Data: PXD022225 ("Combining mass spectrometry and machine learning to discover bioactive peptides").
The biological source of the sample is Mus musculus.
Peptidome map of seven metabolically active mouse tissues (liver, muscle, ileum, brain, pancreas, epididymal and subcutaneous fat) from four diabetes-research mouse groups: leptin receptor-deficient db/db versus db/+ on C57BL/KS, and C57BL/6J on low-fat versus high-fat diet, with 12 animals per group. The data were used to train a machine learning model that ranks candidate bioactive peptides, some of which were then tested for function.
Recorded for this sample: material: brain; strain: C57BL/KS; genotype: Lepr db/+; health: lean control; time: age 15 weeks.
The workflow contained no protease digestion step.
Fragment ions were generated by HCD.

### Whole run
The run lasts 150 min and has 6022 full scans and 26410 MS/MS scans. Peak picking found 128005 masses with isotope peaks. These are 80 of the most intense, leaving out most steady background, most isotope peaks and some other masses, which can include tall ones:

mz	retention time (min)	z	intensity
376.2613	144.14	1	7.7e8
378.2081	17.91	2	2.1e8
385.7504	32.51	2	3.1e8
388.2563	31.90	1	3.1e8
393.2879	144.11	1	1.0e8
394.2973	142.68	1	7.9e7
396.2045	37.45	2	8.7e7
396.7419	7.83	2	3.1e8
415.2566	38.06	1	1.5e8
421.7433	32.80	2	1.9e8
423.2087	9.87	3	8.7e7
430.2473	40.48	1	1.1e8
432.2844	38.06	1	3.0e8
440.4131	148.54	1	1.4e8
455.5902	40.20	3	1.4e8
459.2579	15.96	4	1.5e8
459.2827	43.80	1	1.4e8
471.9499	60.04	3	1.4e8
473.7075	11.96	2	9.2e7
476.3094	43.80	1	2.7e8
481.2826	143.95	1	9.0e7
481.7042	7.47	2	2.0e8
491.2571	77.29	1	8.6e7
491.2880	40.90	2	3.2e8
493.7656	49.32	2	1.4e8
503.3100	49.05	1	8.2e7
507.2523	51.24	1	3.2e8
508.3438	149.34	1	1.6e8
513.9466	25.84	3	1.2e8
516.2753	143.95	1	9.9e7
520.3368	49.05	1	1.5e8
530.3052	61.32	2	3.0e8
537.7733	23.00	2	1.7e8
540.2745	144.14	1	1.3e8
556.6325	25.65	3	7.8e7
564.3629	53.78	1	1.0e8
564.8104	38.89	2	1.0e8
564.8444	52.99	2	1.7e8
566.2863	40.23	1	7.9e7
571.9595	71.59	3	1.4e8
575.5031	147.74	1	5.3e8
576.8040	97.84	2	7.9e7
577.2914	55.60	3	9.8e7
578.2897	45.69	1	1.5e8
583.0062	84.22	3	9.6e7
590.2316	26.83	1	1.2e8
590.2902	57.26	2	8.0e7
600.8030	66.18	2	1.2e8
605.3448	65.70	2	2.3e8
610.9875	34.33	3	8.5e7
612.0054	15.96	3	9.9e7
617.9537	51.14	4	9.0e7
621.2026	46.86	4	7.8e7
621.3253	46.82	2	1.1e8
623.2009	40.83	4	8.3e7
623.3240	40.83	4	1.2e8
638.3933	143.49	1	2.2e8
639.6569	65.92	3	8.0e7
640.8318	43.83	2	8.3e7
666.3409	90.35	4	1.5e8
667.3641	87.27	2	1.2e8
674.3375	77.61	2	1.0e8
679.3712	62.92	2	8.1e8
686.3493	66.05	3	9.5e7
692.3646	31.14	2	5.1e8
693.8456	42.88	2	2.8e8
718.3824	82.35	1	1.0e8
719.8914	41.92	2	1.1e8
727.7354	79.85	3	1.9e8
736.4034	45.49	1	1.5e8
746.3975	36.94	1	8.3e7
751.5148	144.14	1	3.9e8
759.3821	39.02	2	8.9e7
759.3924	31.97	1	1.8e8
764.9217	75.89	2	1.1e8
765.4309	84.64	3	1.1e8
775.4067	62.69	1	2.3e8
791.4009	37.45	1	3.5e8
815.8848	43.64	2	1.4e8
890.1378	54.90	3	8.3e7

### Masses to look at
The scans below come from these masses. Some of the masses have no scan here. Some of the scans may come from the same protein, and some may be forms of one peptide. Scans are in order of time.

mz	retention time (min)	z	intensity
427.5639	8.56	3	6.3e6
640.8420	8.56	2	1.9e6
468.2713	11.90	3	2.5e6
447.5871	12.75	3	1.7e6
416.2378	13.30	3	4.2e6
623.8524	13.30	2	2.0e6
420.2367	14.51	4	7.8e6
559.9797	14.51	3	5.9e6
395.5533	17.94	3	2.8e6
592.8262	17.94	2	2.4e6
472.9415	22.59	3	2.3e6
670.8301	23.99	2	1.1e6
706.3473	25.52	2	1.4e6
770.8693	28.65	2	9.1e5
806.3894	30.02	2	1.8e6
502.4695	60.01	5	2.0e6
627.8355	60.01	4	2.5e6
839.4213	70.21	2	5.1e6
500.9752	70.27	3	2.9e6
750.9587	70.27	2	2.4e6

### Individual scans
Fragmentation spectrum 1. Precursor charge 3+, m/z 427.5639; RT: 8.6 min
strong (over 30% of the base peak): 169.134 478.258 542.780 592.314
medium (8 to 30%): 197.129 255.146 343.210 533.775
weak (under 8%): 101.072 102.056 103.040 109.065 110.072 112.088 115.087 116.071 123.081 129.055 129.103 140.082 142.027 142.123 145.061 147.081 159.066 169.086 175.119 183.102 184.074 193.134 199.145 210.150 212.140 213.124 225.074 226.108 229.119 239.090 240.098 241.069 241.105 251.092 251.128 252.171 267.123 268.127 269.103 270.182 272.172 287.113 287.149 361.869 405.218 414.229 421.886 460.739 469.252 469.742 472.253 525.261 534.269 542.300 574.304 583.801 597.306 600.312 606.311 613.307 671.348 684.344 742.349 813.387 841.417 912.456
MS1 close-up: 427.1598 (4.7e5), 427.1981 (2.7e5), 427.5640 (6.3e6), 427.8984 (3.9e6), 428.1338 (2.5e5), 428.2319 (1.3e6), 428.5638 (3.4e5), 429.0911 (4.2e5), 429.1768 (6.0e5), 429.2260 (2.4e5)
Ion assignments: 175.119 y1, 272.172 y2, 343.210 y3, 472.253 y4, 600.312 y5, 671.348 y6, 414.229 y7²⁺, 478.258 y8²⁺, 542.780 y9²⁺, 592.314 y10²⁺, 197.129 b2, 405.218 b7²⁺, 469.742 b8²⁺, 255.146 y2-NH3, 469.252 y8-H2O²⁺, 533.775 y9-H2O²⁺, 534.269 y9-NH3²⁺, 583.801 y10-NH3²⁺, 460.739 b8-H2O²⁺, 169.134 a2, 421.886 precursor-NH3³⁺, 229.119 internal VE, 101.072 imm Q, 102.056 imm E, 112.088 imm R-NH3
Top hit: PVEQRAQEAPR (secure)

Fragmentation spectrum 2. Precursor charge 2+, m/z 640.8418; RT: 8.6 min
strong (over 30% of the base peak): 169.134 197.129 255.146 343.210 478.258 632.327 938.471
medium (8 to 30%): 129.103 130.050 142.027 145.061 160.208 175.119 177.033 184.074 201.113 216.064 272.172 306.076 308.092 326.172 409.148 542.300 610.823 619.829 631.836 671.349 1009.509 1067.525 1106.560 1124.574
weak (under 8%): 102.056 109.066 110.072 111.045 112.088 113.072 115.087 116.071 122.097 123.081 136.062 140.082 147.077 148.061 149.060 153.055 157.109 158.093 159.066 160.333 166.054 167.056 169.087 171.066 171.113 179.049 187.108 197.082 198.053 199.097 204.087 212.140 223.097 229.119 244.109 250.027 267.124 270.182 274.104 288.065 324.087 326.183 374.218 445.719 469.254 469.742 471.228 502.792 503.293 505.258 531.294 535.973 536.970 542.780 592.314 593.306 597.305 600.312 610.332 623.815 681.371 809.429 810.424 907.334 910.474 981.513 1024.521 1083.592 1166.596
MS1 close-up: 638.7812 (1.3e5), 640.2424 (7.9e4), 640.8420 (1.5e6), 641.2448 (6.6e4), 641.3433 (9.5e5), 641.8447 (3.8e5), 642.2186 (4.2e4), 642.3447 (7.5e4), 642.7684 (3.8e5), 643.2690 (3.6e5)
Same neutral mass as scan 1, at another charge and at about the same time. Recurring here: scan 1's y1, y2, y3, y5, y6, y8²⁺, y9²⁺ and y10²⁺.
Ion assignments: 175.119 y1, 272.172 y2, 343.210 y3, 600.312 y5, 671.349 y6, 478.258 y8²⁺, 542.780 y9²⁺, 592.314 y10²⁺, 197.129 b2, 326.172 b3, 610.332 b5, 681.371 b6, 809.429 b7, 938.471 b8, 469.742 b8²⁺, 1009.509 b9, 505.258 b9²⁺, 1106.560 b10, 157.109 y1-H2O, 158.093 y1-NH3, 255.146 y2-NH3, 326.183 y3-NH3, 810.424 y7-NH3, 469.254 y8-H2O²⁺, 1067.525 y9-NH3, 1166.596 y10-NH3, 593.306 b5-NH3, 169.134 a2, 910.474 a8, 981.513 a9, 631.836 precursor-H2O²⁺, 632.327 precursor-NH3²⁺, 229.119 internal VE, 102.056 imm E, 112.088 imm R-NH3
Top hit: PVEQRAQEAPR (secure)

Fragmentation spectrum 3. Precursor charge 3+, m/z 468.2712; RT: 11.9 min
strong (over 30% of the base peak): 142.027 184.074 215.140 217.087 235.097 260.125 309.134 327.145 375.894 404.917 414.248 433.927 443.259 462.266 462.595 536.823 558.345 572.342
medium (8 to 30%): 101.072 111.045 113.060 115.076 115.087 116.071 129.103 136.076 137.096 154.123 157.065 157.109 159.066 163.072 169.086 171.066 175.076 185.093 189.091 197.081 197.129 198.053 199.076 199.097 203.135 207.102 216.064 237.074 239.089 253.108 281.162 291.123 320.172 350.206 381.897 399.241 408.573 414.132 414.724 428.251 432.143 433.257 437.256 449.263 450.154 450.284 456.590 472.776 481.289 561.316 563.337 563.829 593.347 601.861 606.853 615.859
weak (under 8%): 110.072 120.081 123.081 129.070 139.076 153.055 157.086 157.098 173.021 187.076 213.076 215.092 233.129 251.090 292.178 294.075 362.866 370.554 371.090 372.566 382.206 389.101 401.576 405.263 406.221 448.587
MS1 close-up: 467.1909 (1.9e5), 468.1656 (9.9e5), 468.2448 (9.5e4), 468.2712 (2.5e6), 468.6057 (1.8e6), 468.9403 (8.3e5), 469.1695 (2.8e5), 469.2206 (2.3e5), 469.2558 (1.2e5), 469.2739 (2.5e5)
Ion assignments: 163.072 y2, 260.125 y3, 320.172 b2, 433.257 b3, 561.316 b4, 281.162 b4²⁺, 472.776 b7²⁺, 536.823 b8²⁺, 572.342 b9²⁺, 563.337 b9-H2O²⁺, 563.829 b9-NH3²⁺, 292.178 a2, 405.263 a3, 462.266 precursor-H2O³⁺, 462.595 precursor-NH3³⁺, 101.072 imm Q, 136.076 imm Y
Top hit: RYIQQVRKAPSG (secure)

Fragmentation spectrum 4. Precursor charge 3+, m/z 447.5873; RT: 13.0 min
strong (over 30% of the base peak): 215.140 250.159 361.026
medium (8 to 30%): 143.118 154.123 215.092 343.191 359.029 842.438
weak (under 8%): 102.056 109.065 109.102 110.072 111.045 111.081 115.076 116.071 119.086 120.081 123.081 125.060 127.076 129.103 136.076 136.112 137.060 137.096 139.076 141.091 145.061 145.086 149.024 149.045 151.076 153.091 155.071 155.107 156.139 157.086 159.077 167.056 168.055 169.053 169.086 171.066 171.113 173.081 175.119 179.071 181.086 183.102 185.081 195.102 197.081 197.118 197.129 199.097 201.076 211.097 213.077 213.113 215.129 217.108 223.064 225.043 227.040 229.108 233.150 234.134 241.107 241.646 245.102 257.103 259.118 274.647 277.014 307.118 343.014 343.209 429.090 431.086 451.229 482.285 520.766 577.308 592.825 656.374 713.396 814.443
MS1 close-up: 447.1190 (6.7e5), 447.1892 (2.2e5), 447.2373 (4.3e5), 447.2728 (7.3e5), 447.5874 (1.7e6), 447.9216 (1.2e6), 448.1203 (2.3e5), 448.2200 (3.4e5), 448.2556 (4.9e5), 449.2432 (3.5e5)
Ion assignments: 175.119 y1, 250.159 y4²⁺, 343.191 y6²⁺, 451.229 y8²⁺, 171.113 b2, 656.374 b6, 713.396 b7, 842.438 b8, 482.285 y4-NH3, 241.646 y4-NH3²⁺, 520.766 y9-NH3²⁺, 577.308 y10-NH3²⁺, 143.118 a2, 814.443 a8, 102.056 imm E
Top hit: AVLRTDGEPRAR (secure)

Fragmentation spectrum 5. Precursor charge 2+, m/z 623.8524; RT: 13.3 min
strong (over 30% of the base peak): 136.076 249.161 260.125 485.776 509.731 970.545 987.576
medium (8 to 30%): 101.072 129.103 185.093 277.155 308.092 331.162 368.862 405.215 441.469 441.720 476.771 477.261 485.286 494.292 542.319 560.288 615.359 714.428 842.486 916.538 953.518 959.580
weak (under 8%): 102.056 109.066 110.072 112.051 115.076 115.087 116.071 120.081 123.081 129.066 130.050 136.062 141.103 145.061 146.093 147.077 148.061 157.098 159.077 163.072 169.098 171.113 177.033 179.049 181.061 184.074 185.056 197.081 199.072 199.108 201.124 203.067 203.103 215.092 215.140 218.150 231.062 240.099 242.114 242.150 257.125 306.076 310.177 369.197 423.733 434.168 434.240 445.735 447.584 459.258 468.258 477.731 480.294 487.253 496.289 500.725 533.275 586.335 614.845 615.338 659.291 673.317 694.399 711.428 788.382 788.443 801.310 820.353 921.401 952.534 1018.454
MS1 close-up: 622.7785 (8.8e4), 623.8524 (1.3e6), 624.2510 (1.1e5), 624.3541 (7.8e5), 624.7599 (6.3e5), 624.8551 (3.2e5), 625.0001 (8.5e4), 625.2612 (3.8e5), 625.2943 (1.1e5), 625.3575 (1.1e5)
Against scan 3, the neutral mass is about 156.10 Da lighter. The peaks in common include scan 3's y2 and y3. Moved by the same mass, divided by the ion's charge: that scan's b3 to 277.155 (b2 here), b4 to 405.215 (b3 here), b9²⁺ to 494.292 (b8²⁺ here).
Ion assignments: 163.072 y2, 260.125 y3, 331.162 y4, 459.258 y5, 615.359 y6, 714.428 y7, 842.486 y8, 970.545 y9, 485.776 y9²⁺, 542.319 y10²⁺, 277.155 b2, 405.215 b3, 533.275 b4, 788.443 b6, 916.538 b7, 987.576 b8, 494.292 b8²⁺, 586.335 b10²⁺, 145.061 y2-H2O, 242.114 y3-H2O, 952.534 y9-H2O, 953.518 y9-NH3, 476.771 y9-H2O²⁺, 477.261 y9-NH3²⁺, 485.286 b8-H2O²⁺, 249.161 a2, 959.580 a8, 614.845 precursor-H2O²⁺, 615.338 precursor-NH3²⁺, 141.103 internal AP-CO, 157.098 internal PS-CO, 169.098 internal AP, 185.093 internal PS, 242.150 internal IQ, 257.125 internal QQ, 101.072 imm Q, 136.076 imm Y
Top hit: YIQQVRKAPSG (secure)
Probably mixed in: DDPTM(ox)GEGPDKA, 2+, precursor 624.76. Ions: 218.150 y2, 231.062 b2, 487.253 y5, 673.317 y7, 820.353 y8, 921.401 y9, 1018.454 y10

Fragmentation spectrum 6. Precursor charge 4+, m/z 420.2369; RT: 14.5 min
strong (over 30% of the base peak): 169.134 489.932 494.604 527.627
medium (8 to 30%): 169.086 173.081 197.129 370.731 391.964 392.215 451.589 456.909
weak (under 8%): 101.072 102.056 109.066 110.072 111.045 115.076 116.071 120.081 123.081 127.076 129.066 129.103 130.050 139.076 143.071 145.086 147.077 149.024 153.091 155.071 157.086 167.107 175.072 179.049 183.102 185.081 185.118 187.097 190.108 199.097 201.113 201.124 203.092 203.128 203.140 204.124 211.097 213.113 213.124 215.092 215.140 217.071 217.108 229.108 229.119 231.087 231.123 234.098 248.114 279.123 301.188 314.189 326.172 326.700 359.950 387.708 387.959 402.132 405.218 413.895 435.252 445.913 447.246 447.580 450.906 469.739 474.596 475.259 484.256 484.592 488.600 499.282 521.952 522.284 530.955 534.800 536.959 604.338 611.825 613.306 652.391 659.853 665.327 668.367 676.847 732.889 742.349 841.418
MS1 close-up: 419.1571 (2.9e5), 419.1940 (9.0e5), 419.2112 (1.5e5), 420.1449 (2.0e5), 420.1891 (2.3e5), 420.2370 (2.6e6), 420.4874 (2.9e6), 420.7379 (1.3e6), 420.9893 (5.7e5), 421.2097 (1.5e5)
Against scan 1, the neutral mass is about 397.25 Da heavier. Recurring here: scan 1's b2, b7²⁺ and b8²⁺.
Ion assignments: 370.731 y6²⁺, 435.252 y7²⁺, 499.282 y8²⁺, 534.800 y9²⁺, 451.589 y11³⁺, 494.604 y12³⁺, 527.627 y13³⁺, 197.129 b2, 326.172 b3, 405.218 b7²⁺, 469.739 b8²⁺, 652.391 y5-NH3, 326.700 y5-NH3²⁺, 604.338 y10-NH3²⁺, 668.367 y11-NH3²⁺, 732.889 y12-NH3²⁺, 169.134 a2, 201.124 internal VE-CO, 229.119 internal VE, 101.072 imm Q, 102.056 imm E
Top hit: PVEQRAQEAPRRQL (secure)

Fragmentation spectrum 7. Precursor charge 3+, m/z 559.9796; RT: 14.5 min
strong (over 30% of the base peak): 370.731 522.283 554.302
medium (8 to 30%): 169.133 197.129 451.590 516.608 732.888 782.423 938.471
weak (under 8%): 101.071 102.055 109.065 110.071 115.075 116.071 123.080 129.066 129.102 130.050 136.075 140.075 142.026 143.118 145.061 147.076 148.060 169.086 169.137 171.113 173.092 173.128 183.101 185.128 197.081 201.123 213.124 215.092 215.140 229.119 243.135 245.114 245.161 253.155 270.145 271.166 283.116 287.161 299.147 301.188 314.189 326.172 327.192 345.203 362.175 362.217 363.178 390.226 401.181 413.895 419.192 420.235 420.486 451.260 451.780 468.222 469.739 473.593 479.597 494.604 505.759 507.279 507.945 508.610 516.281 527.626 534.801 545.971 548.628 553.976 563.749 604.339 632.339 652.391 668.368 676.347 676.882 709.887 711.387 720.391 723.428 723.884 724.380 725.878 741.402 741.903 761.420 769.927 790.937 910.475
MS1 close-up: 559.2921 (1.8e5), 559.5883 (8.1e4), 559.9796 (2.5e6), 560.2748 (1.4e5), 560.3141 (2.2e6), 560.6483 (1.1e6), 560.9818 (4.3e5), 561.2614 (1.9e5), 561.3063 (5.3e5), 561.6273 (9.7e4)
The same neutral mass as scan 6, at another charge and at about the same time. Recurring here: scan 6's b2, b3, b8²⁺, y6²⁺, y9²⁺, y11³⁺, y12³⁺ and y13³⁺.
Ion assignments: 370.731 y6²⁺, 534.801 y9²⁺, 676.882 y11²⁺, 451.590 y11³⁺, 741.402 y12²⁺, 494.604 y12³⁺, 790.937 y13²⁺, 527.626 y13³⁺, 197.129 b2, 326.172 b3, 938.471 b8, 469.739 b8²⁺, 709.887 b12²⁺, 243.135 y2-NH3, 652.391 y5-NH3, 723.428 y6-NH3, 362.217 y6-NH3²⁺, 604.339 y10-NH3²⁺, 668.368 y11-NH3²⁺, 732.888 y12-NH3²⁺, 782.423 y13-NH3²⁺, 169.133 a2, 910.475 a8, 553.976 precursor-H2O³⁺, 554.302 precursor-NH3³⁺, 101.071 imm Q, 102.055 imm E, 741.903 y12²⁺ isotope
Top hit: PVEQRAQEAPRRQL (probable)

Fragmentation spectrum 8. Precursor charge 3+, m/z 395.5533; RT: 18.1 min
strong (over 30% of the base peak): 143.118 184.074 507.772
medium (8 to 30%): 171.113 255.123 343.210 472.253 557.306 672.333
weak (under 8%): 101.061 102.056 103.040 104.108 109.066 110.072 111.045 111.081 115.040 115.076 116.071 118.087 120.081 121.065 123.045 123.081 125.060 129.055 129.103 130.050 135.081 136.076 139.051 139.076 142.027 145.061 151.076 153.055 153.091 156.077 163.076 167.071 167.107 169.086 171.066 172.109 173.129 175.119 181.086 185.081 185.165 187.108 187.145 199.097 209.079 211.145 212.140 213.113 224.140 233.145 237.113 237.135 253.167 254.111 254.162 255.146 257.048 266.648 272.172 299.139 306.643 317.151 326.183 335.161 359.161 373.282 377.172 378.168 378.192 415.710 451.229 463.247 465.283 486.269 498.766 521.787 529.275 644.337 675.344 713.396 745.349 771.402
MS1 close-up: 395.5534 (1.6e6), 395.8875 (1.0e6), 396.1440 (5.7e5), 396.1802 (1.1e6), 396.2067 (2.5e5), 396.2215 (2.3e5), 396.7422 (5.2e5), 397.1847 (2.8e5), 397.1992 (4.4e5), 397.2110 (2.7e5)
Compared with scan 4, this peptide measures about 156.10 Da lighter. Recurring here: that scan's b2 and b7. Moved by the same mass, divided by the ion's charge: that scan's y4²⁺ to 172.109 (y3²⁺ here).
Ion assignments: 343.210 y3, 172.109 y3²⁺, 472.253 y4, 529.275 y5, 745.349 y7, 451.229 y8²⁺, 507.772 y9²⁺, 557.306 y10²⁺, 171.113 b2, 713.396 b7, 326.183 y3-NH3, 498.766 y9-H2O²⁺, 212.140 b4-NH3²⁺, 143.118 a2, 486.269 internal LRTD, 102.056 imm E
Top hit: AVLRTDGEPRA (secure)

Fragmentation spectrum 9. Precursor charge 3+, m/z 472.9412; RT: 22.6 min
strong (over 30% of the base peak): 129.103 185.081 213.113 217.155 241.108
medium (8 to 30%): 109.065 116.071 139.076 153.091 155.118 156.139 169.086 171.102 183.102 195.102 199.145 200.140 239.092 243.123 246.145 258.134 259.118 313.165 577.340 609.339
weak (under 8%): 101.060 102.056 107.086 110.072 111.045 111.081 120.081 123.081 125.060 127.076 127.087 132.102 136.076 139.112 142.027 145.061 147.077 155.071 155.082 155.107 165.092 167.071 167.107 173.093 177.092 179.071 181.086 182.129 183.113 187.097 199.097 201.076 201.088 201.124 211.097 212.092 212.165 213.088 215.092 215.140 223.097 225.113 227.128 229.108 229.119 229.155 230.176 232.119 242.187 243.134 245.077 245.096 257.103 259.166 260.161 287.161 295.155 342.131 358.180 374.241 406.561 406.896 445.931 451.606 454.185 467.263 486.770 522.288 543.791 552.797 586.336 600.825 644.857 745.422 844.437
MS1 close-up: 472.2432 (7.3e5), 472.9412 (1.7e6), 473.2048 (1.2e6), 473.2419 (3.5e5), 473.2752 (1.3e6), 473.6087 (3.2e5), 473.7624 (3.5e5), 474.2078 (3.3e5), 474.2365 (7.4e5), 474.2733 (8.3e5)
Ion assignments: 132.102 y1, 246.145 y2, 374.241 y3, 609.339 y11²⁺, 406.561 y11³⁺, 644.857 y12²⁺, 200.140 b2, 522.288 b10²⁺, 586.336 b11²⁺, 229.119 y2-NH3, 577.340 y11-CH4SO²⁺, 600.825 y11-NH3²⁺, 182.129 b2-H2O, 183.113 b2-NH3, 451.606 precursor-CH4SO³⁺, 467.263 precursor-NH3³⁺, 406.896 y11³⁺ isotope
Top hit: KAPSGRM(ox)SVLKNL (probable)

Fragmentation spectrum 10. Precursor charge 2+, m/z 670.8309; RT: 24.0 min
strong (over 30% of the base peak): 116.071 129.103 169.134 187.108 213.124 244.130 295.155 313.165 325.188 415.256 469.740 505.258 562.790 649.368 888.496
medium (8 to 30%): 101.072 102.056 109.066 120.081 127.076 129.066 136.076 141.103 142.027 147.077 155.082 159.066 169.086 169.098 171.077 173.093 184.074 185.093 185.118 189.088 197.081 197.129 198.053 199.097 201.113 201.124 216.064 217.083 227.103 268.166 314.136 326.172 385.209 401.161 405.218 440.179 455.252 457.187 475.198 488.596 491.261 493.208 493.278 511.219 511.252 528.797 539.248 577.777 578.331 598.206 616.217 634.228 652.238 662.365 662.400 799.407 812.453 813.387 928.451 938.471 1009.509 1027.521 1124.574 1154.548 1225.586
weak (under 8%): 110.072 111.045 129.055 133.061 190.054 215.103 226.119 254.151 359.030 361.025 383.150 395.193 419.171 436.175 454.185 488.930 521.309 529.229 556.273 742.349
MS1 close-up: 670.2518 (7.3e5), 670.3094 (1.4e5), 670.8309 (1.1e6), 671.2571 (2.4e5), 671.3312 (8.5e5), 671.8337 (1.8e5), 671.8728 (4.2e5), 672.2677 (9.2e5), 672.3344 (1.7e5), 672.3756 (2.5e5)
Ion assignments: 116.071 y1, 187.108 y2, 799.407 y7, 928.451 y8, 1027.521 y9, 1124.574 y10, 562.790 y10²⁺, 217.083 b2, 314.136 b3, 1154.548 b10, 577.777 b10²⁺, 1225.586 b11, 169.098 y2-H2O, 1009.509 y9-H2O, 505.258 y9-H2O²⁺, 395.193 b4-H2O, 189.088 a2, 326.172 internal PVE, 101.072 imm Q, 102.056 imm E
Top hit: TDPVEQRAQEAP (secure)

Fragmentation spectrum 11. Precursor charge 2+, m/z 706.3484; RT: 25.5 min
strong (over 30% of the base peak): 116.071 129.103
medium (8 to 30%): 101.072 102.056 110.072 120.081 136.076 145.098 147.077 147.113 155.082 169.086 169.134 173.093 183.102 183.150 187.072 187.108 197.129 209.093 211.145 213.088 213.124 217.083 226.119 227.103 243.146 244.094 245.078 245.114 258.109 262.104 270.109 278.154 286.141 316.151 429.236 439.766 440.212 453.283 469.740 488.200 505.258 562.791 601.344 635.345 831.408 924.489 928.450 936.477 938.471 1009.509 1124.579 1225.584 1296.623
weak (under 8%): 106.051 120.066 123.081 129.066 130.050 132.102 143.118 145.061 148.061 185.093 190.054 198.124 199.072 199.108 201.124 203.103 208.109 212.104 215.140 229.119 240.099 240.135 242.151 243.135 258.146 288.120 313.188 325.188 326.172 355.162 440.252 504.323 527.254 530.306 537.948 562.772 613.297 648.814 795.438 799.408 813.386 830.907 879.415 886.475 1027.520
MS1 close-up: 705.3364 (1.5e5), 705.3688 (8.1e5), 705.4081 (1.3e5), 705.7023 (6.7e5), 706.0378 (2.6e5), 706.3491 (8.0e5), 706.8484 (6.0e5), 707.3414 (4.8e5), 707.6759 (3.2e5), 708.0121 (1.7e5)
Against scan 10, the neutral mass is about 71.03 Da heavier. Shared peaks include scan 10's y1, y2, y7, y8, y9, y10 and y10²⁺. Shifted by that mass, divided by the ion's charge: scan 10's b2 to 288.120 (b3 here), b10 to 1225.584 (b11 here), b10²⁺ to 613.297 (b11²⁺ here), b11 to 1296.623 (b12 here).
Ion assignments: 116.071 y1, 187.108 y2, 316.151 y3, 799.408 y7, 928.450 y8, 1027.520 y9, 1124.579 y10, 562.791 y10²⁺, 173.093 b2, 288.120 b3, 1225.584 b11, 613.297 b11²⁺, 1296.623 b12, 648.814 b12²⁺, 1009.509 y9-H2O, 505.258 y9-H2O²⁺, 155.082 b2-H2O, 270.109 b3-H2O, 145.098 a2, 326.172 internal PVE, 101.072 imm Q, 102.056 imm E
Top hit: ATDPVEQRAQEAP (secure)

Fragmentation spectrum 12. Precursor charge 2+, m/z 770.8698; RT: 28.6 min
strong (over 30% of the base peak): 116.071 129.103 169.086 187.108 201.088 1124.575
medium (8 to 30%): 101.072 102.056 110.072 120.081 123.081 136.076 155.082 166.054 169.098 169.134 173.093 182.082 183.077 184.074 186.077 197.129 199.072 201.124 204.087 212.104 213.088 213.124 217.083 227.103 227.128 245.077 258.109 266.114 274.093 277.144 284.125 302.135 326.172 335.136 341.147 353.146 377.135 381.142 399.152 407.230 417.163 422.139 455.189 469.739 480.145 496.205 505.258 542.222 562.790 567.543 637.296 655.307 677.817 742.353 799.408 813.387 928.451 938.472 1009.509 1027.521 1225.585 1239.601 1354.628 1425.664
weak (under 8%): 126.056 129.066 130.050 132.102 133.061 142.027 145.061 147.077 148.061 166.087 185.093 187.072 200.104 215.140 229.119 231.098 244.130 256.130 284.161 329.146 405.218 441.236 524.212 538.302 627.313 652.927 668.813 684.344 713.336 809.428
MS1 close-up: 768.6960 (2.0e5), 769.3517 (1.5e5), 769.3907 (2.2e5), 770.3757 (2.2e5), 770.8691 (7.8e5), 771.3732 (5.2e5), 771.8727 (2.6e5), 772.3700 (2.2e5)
Against scan 11, the neutral mass is about 129.04 Da heavier. The peaks in common include that scan's y1, y2, y7, y8, y9, y10 and y10²⁺. Shifted by that mass, divided by the ion's charge: that scan's b2 to 302.135 (b3 here), b3 to 417.163 (b4 here), b11 to 1354.628 (b12 here), b11²⁺ to 677.817 (b12²⁺ here), b12 to 1425.664 (b13 here).
Ion assignments: 116.071 y1, 187.108 y2, 799.408 y7, 928.451 y8, 1027.521 y9, 1124.575 y10, 562.790 y10²⁺, 1239.601 y11, 201.088 b2, 302.135 b3, 417.163 b4, 1225.585 b11, 1354.628 b12, 677.817 b12²⁺, 1425.664 b13, 713.336 b13²⁺, 169.098 y2-H2O, 1009.509 y9-H2O, 505.258 y9-H2O²⁺, 183.077 b2-H2O, 284.125 b3-H2O, 399.152 b4-H2O, 496.205 b5-H2O, 668.813 b12-H2O²⁺, 102.056 a1, 173.093 a2, 169.134 internal PV-CO, 185.093 internal DP-CO, 197.129 internal PV, 199.072 internal TD-H2O, 200.104 internal AQ, 201.124 internal VE-CO, 213.088 internal DP, 217.083 internal TD, 229.119 internal VE, 258.109 internal EQ, 326.172 internal PVE, 329.146 internal AQE, 101.072 imm Q
Top hit: EATDPVEQRAQEAP (secure)

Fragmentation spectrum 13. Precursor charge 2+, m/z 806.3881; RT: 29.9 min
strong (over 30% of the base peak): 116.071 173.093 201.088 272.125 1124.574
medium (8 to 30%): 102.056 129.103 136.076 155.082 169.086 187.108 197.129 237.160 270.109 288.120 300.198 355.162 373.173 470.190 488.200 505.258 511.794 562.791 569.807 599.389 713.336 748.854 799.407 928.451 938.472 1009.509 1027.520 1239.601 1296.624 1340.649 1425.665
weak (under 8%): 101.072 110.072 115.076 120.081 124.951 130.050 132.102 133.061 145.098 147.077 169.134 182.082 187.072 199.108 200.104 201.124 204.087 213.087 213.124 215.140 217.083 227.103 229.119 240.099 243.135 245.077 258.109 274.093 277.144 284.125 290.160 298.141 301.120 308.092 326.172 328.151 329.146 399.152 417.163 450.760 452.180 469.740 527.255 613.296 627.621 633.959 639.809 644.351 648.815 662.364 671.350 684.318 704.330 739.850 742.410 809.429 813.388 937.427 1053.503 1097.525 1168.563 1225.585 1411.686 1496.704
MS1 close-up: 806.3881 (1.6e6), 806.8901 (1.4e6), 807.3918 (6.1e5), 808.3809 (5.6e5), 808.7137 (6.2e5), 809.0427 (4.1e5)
Against scan 12, the neutral mass is about 71.04 Da heavier. The peaks in common include scan 12's y1, y2, y7, y8, y9, y10, y10²⁺ and y11. Shifted by that mass: scan 12's b2 to 272.125 (b3 here), b3 to 373.173 (b4 here), b4 to 488.200 (b5 here), b11 to 1296.624 (b12 here), b12 to 1425.665 (b13 here).
Ion assignments: 116.071 y1, 187.108 y2, 671.350 y6, 799.407 y7, 928.451 y8, 1027.520 y9, 1124.574 y10, 562.791 y10²⁺, 1239.601 y11, 1340.649 y12, 1411.686 y13, 201.088 b2, 272.125 b3, 373.173 b4, 488.200 b5, 684.318 b7, 1097.525 b10, 1168.563 b11, 1296.624 b12, 648.815 b12²⁺, 1425.665 b13, 713.336 b13²⁺, 1496.704 b14, 748.854 b14²⁺, 298.141 y3-H2O, 1009.509 y9-H2O, 505.258 y9-H2O²⁺, 355.162 b4-H2O, 470.190 b5-H2O, 639.809 b12-H2O²⁺, 704.330 b13-H2O²⁺, 739.850 b14-H2O²⁺, 173.093 a2, 169.134 internal PV-CO, 197.129 internal PV, 200.104 internal AQ, 201.124 internal VE-CO, 213.087 internal DP, 217.083 internal TD, 229.119 internal VE, 240.099 internal EQ-H2O, 258.109 internal EQ, 270.109 internal ATD-H2O, 288.120 internal ATD, 326.172 internal PVE, 329.146 internal AQE, 417.163 internal EATD, 101.072 imm Q, 102.056 imm E
Top hit: AEATDPVEQRAQEAP (secure)

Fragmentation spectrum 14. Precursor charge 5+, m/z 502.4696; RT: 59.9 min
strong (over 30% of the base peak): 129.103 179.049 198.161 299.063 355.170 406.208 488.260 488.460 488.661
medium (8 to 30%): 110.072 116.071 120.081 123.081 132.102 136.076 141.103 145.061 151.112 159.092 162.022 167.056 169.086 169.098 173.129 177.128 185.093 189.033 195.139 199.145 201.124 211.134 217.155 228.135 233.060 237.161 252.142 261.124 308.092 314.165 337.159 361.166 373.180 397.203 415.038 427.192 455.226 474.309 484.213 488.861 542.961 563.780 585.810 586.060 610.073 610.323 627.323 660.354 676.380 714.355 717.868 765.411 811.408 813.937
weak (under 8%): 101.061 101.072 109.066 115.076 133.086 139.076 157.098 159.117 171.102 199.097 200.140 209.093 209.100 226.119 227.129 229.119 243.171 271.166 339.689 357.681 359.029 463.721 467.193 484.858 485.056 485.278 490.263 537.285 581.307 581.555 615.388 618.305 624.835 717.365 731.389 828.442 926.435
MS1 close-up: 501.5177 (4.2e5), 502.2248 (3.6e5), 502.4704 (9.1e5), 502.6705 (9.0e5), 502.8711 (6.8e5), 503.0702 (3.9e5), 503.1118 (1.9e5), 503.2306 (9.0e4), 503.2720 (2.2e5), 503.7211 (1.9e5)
Ion assignments: 490.263 y4, 627.323 y5, 314.165 y5²⁺, 714.355 y6, 357.681 y6²⁺, 811.408 y7, 406.208 y7²⁺, 926.435 y8, 463.721 y8²⁺, 563.780 y10²⁺, 537.285 y14³⁺, 488.260 y22⁵⁺, 169.098 b2, 397.203 y7-H2O²⁺, 141.103 a2, 228.135 a3, 101.072 imm Q, 110.072 imm H, 488.460 y22⁵⁺ isotope, 488.661 y22⁵⁺ 2nd isotope, 488.861 y22⁵⁺ 3rd isotope
Top hit: APSGRMSVLKNLQSLDPSHRISD (probable)

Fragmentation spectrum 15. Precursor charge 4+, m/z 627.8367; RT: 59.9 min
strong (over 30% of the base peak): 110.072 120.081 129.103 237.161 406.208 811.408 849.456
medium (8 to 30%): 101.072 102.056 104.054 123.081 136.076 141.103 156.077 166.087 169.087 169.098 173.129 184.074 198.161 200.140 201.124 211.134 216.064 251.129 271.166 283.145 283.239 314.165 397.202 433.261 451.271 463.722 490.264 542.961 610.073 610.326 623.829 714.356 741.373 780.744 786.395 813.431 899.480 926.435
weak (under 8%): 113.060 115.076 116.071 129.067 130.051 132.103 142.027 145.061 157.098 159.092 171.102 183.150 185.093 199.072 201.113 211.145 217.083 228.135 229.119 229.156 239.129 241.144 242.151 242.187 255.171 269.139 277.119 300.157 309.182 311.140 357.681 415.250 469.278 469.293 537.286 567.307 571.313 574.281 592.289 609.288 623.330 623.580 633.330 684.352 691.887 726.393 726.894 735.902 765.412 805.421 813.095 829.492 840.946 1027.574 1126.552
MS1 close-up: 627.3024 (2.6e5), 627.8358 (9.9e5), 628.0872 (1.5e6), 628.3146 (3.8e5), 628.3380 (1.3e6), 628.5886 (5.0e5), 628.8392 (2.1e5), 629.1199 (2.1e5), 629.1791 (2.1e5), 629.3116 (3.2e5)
Same neutral mass as scan 14, at another charge and at about the same time. The peaks in common include that scan's y5²⁺, y6, y6²⁺, y7, y7²⁺, y8, y8²⁺ and y14³⁺.
Ion assignments: 490.264 y4, 314.165 y5²⁺, 714.356 y6, 357.681 y6²⁺, 811.408 y7, 406.208 y7²⁺, 926.435 y8, 463.722 y8²⁺, 1126.552 y10, 684.352 y12²⁺, 741.373 y13²⁺, 805.421 y14²⁺, 537.286 y14³⁺, 780.744 y21³⁺, 813.095 y22³⁺, 610.073 y22⁴⁺, 169.098 b2, 786.395 b8, 899.480 b9, 1027.574 b10, 571.313 b11²⁺, 691.887 b13²⁺, 849.456 b16²⁺, 397.202 y7-H2O²⁺, 726.393 b14-H2O²⁺, 726.894 b14-NH3²⁺, 840.946 b16-NH3²⁺, 141.103 a2, 228.135 a3, 623.330 precursor-H2O⁴⁺, 623.580 precursor-NH3⁴⁺, 145.061 internal SG, 157.098 internal PS-CO, 173.129 internal SL-CO, 185.093 internal PS, 201.124 internal SL, 229.119 internal LD, 242.151 internal LQ, 242.187 internal LK, 101.072 imm Q, 104.054 imm M, 110.072 imm H, 610.326 y22⁴⁺ isotope, 623.829 precursor-NH3⁴⁺ isotope, 813.431 y22³⁺ isotope
Top hit: APSGRMSVLKNLQSLDPSHRISD (secure)

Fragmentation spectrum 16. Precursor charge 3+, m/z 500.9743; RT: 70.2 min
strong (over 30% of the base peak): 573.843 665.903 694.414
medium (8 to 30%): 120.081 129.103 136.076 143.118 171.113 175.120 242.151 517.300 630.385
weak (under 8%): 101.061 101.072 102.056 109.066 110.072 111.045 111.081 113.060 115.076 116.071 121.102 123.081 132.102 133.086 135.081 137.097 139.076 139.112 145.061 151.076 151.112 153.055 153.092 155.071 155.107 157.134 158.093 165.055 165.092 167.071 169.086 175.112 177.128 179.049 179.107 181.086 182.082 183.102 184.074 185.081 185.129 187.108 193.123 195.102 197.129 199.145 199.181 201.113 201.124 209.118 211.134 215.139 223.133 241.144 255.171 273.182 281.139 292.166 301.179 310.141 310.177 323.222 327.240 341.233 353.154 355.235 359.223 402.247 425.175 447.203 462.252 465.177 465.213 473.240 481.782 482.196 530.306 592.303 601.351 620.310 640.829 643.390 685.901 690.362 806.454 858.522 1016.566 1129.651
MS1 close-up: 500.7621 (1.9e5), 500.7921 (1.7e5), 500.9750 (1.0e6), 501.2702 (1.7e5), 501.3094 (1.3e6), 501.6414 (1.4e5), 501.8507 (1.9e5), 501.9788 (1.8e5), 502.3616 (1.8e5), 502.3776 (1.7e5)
Ion assignments: 175.120 y1, 402.247 y3, 530.306 y4, 643.390 y5, 806.454 y6, 481.782 y7²⁺, 517.300 y8²⁺, 573.843 y9²⁺, 630.385 y10²⁺, 665.903 y11²⁺, 694.414 y12²⁺, 171.113 b2, 242.151 b3, 355.235 b4, 858.522 b8, 158.093 y1-NH3, 1016.566 y8-NH3, 1129.651 y9-NH3, 685.901 y12-NH3²⁺, 143.118 a2, 327.240 a4, 157.134 internal AL-CO, 185.129 internal AL, 341.233 internal LAR, 101.072 imm Q, 136.076 imm Y
Top hit: LGALLARYIQQVR (secure)

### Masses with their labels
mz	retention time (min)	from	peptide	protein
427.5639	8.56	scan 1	PVEQRAQEAPR	Cck
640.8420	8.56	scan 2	PVEQRAQEAPR	Cck
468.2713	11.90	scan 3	RYIQQVRKAPSG	Cck
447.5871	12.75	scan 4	AVLRTDGEPRAR	Cck
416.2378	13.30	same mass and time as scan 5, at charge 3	YIQQVRKAPSG	Cck
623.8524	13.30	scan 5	YIQQVRKAPSG	Cck
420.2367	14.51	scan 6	PVEQRAQEAPRRQL	Cck
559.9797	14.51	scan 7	PVEQRAQEAPRRQL	Cck
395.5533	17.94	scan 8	AVLRTDGEPRA	Cck
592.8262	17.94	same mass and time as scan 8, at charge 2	AVLRTDGEPRA	Cck
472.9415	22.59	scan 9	KAPSGRM(ox)SVLKNL	Cck
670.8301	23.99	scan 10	TDPVEQRAQEAP	Cck
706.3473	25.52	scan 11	ATDPVEQRAQEAP	Cck
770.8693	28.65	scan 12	EATDPVEQRAQEAP	Cck
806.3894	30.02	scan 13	AEATDPVEQRAQEAP	Cck
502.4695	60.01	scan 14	APSGRMSVLKNLQSLDPSHRISD	Cck
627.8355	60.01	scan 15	APSGRMSVLKNLQSLDPSHRISD	Cck
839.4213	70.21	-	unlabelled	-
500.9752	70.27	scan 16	LGALLARYIQQVR	Cck
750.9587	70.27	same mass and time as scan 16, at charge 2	LGALLARYIQQVR	Cck

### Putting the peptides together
- Scans 1, 2, 3, 4, 5, 6, 7, 8, 9, 10, 11, 12, 13, 14, 15 and 16: 13 peptides of Cholecystokinin (Cck, P09240). These scans cover residues 26-44 and 46-94 of its 115 residues.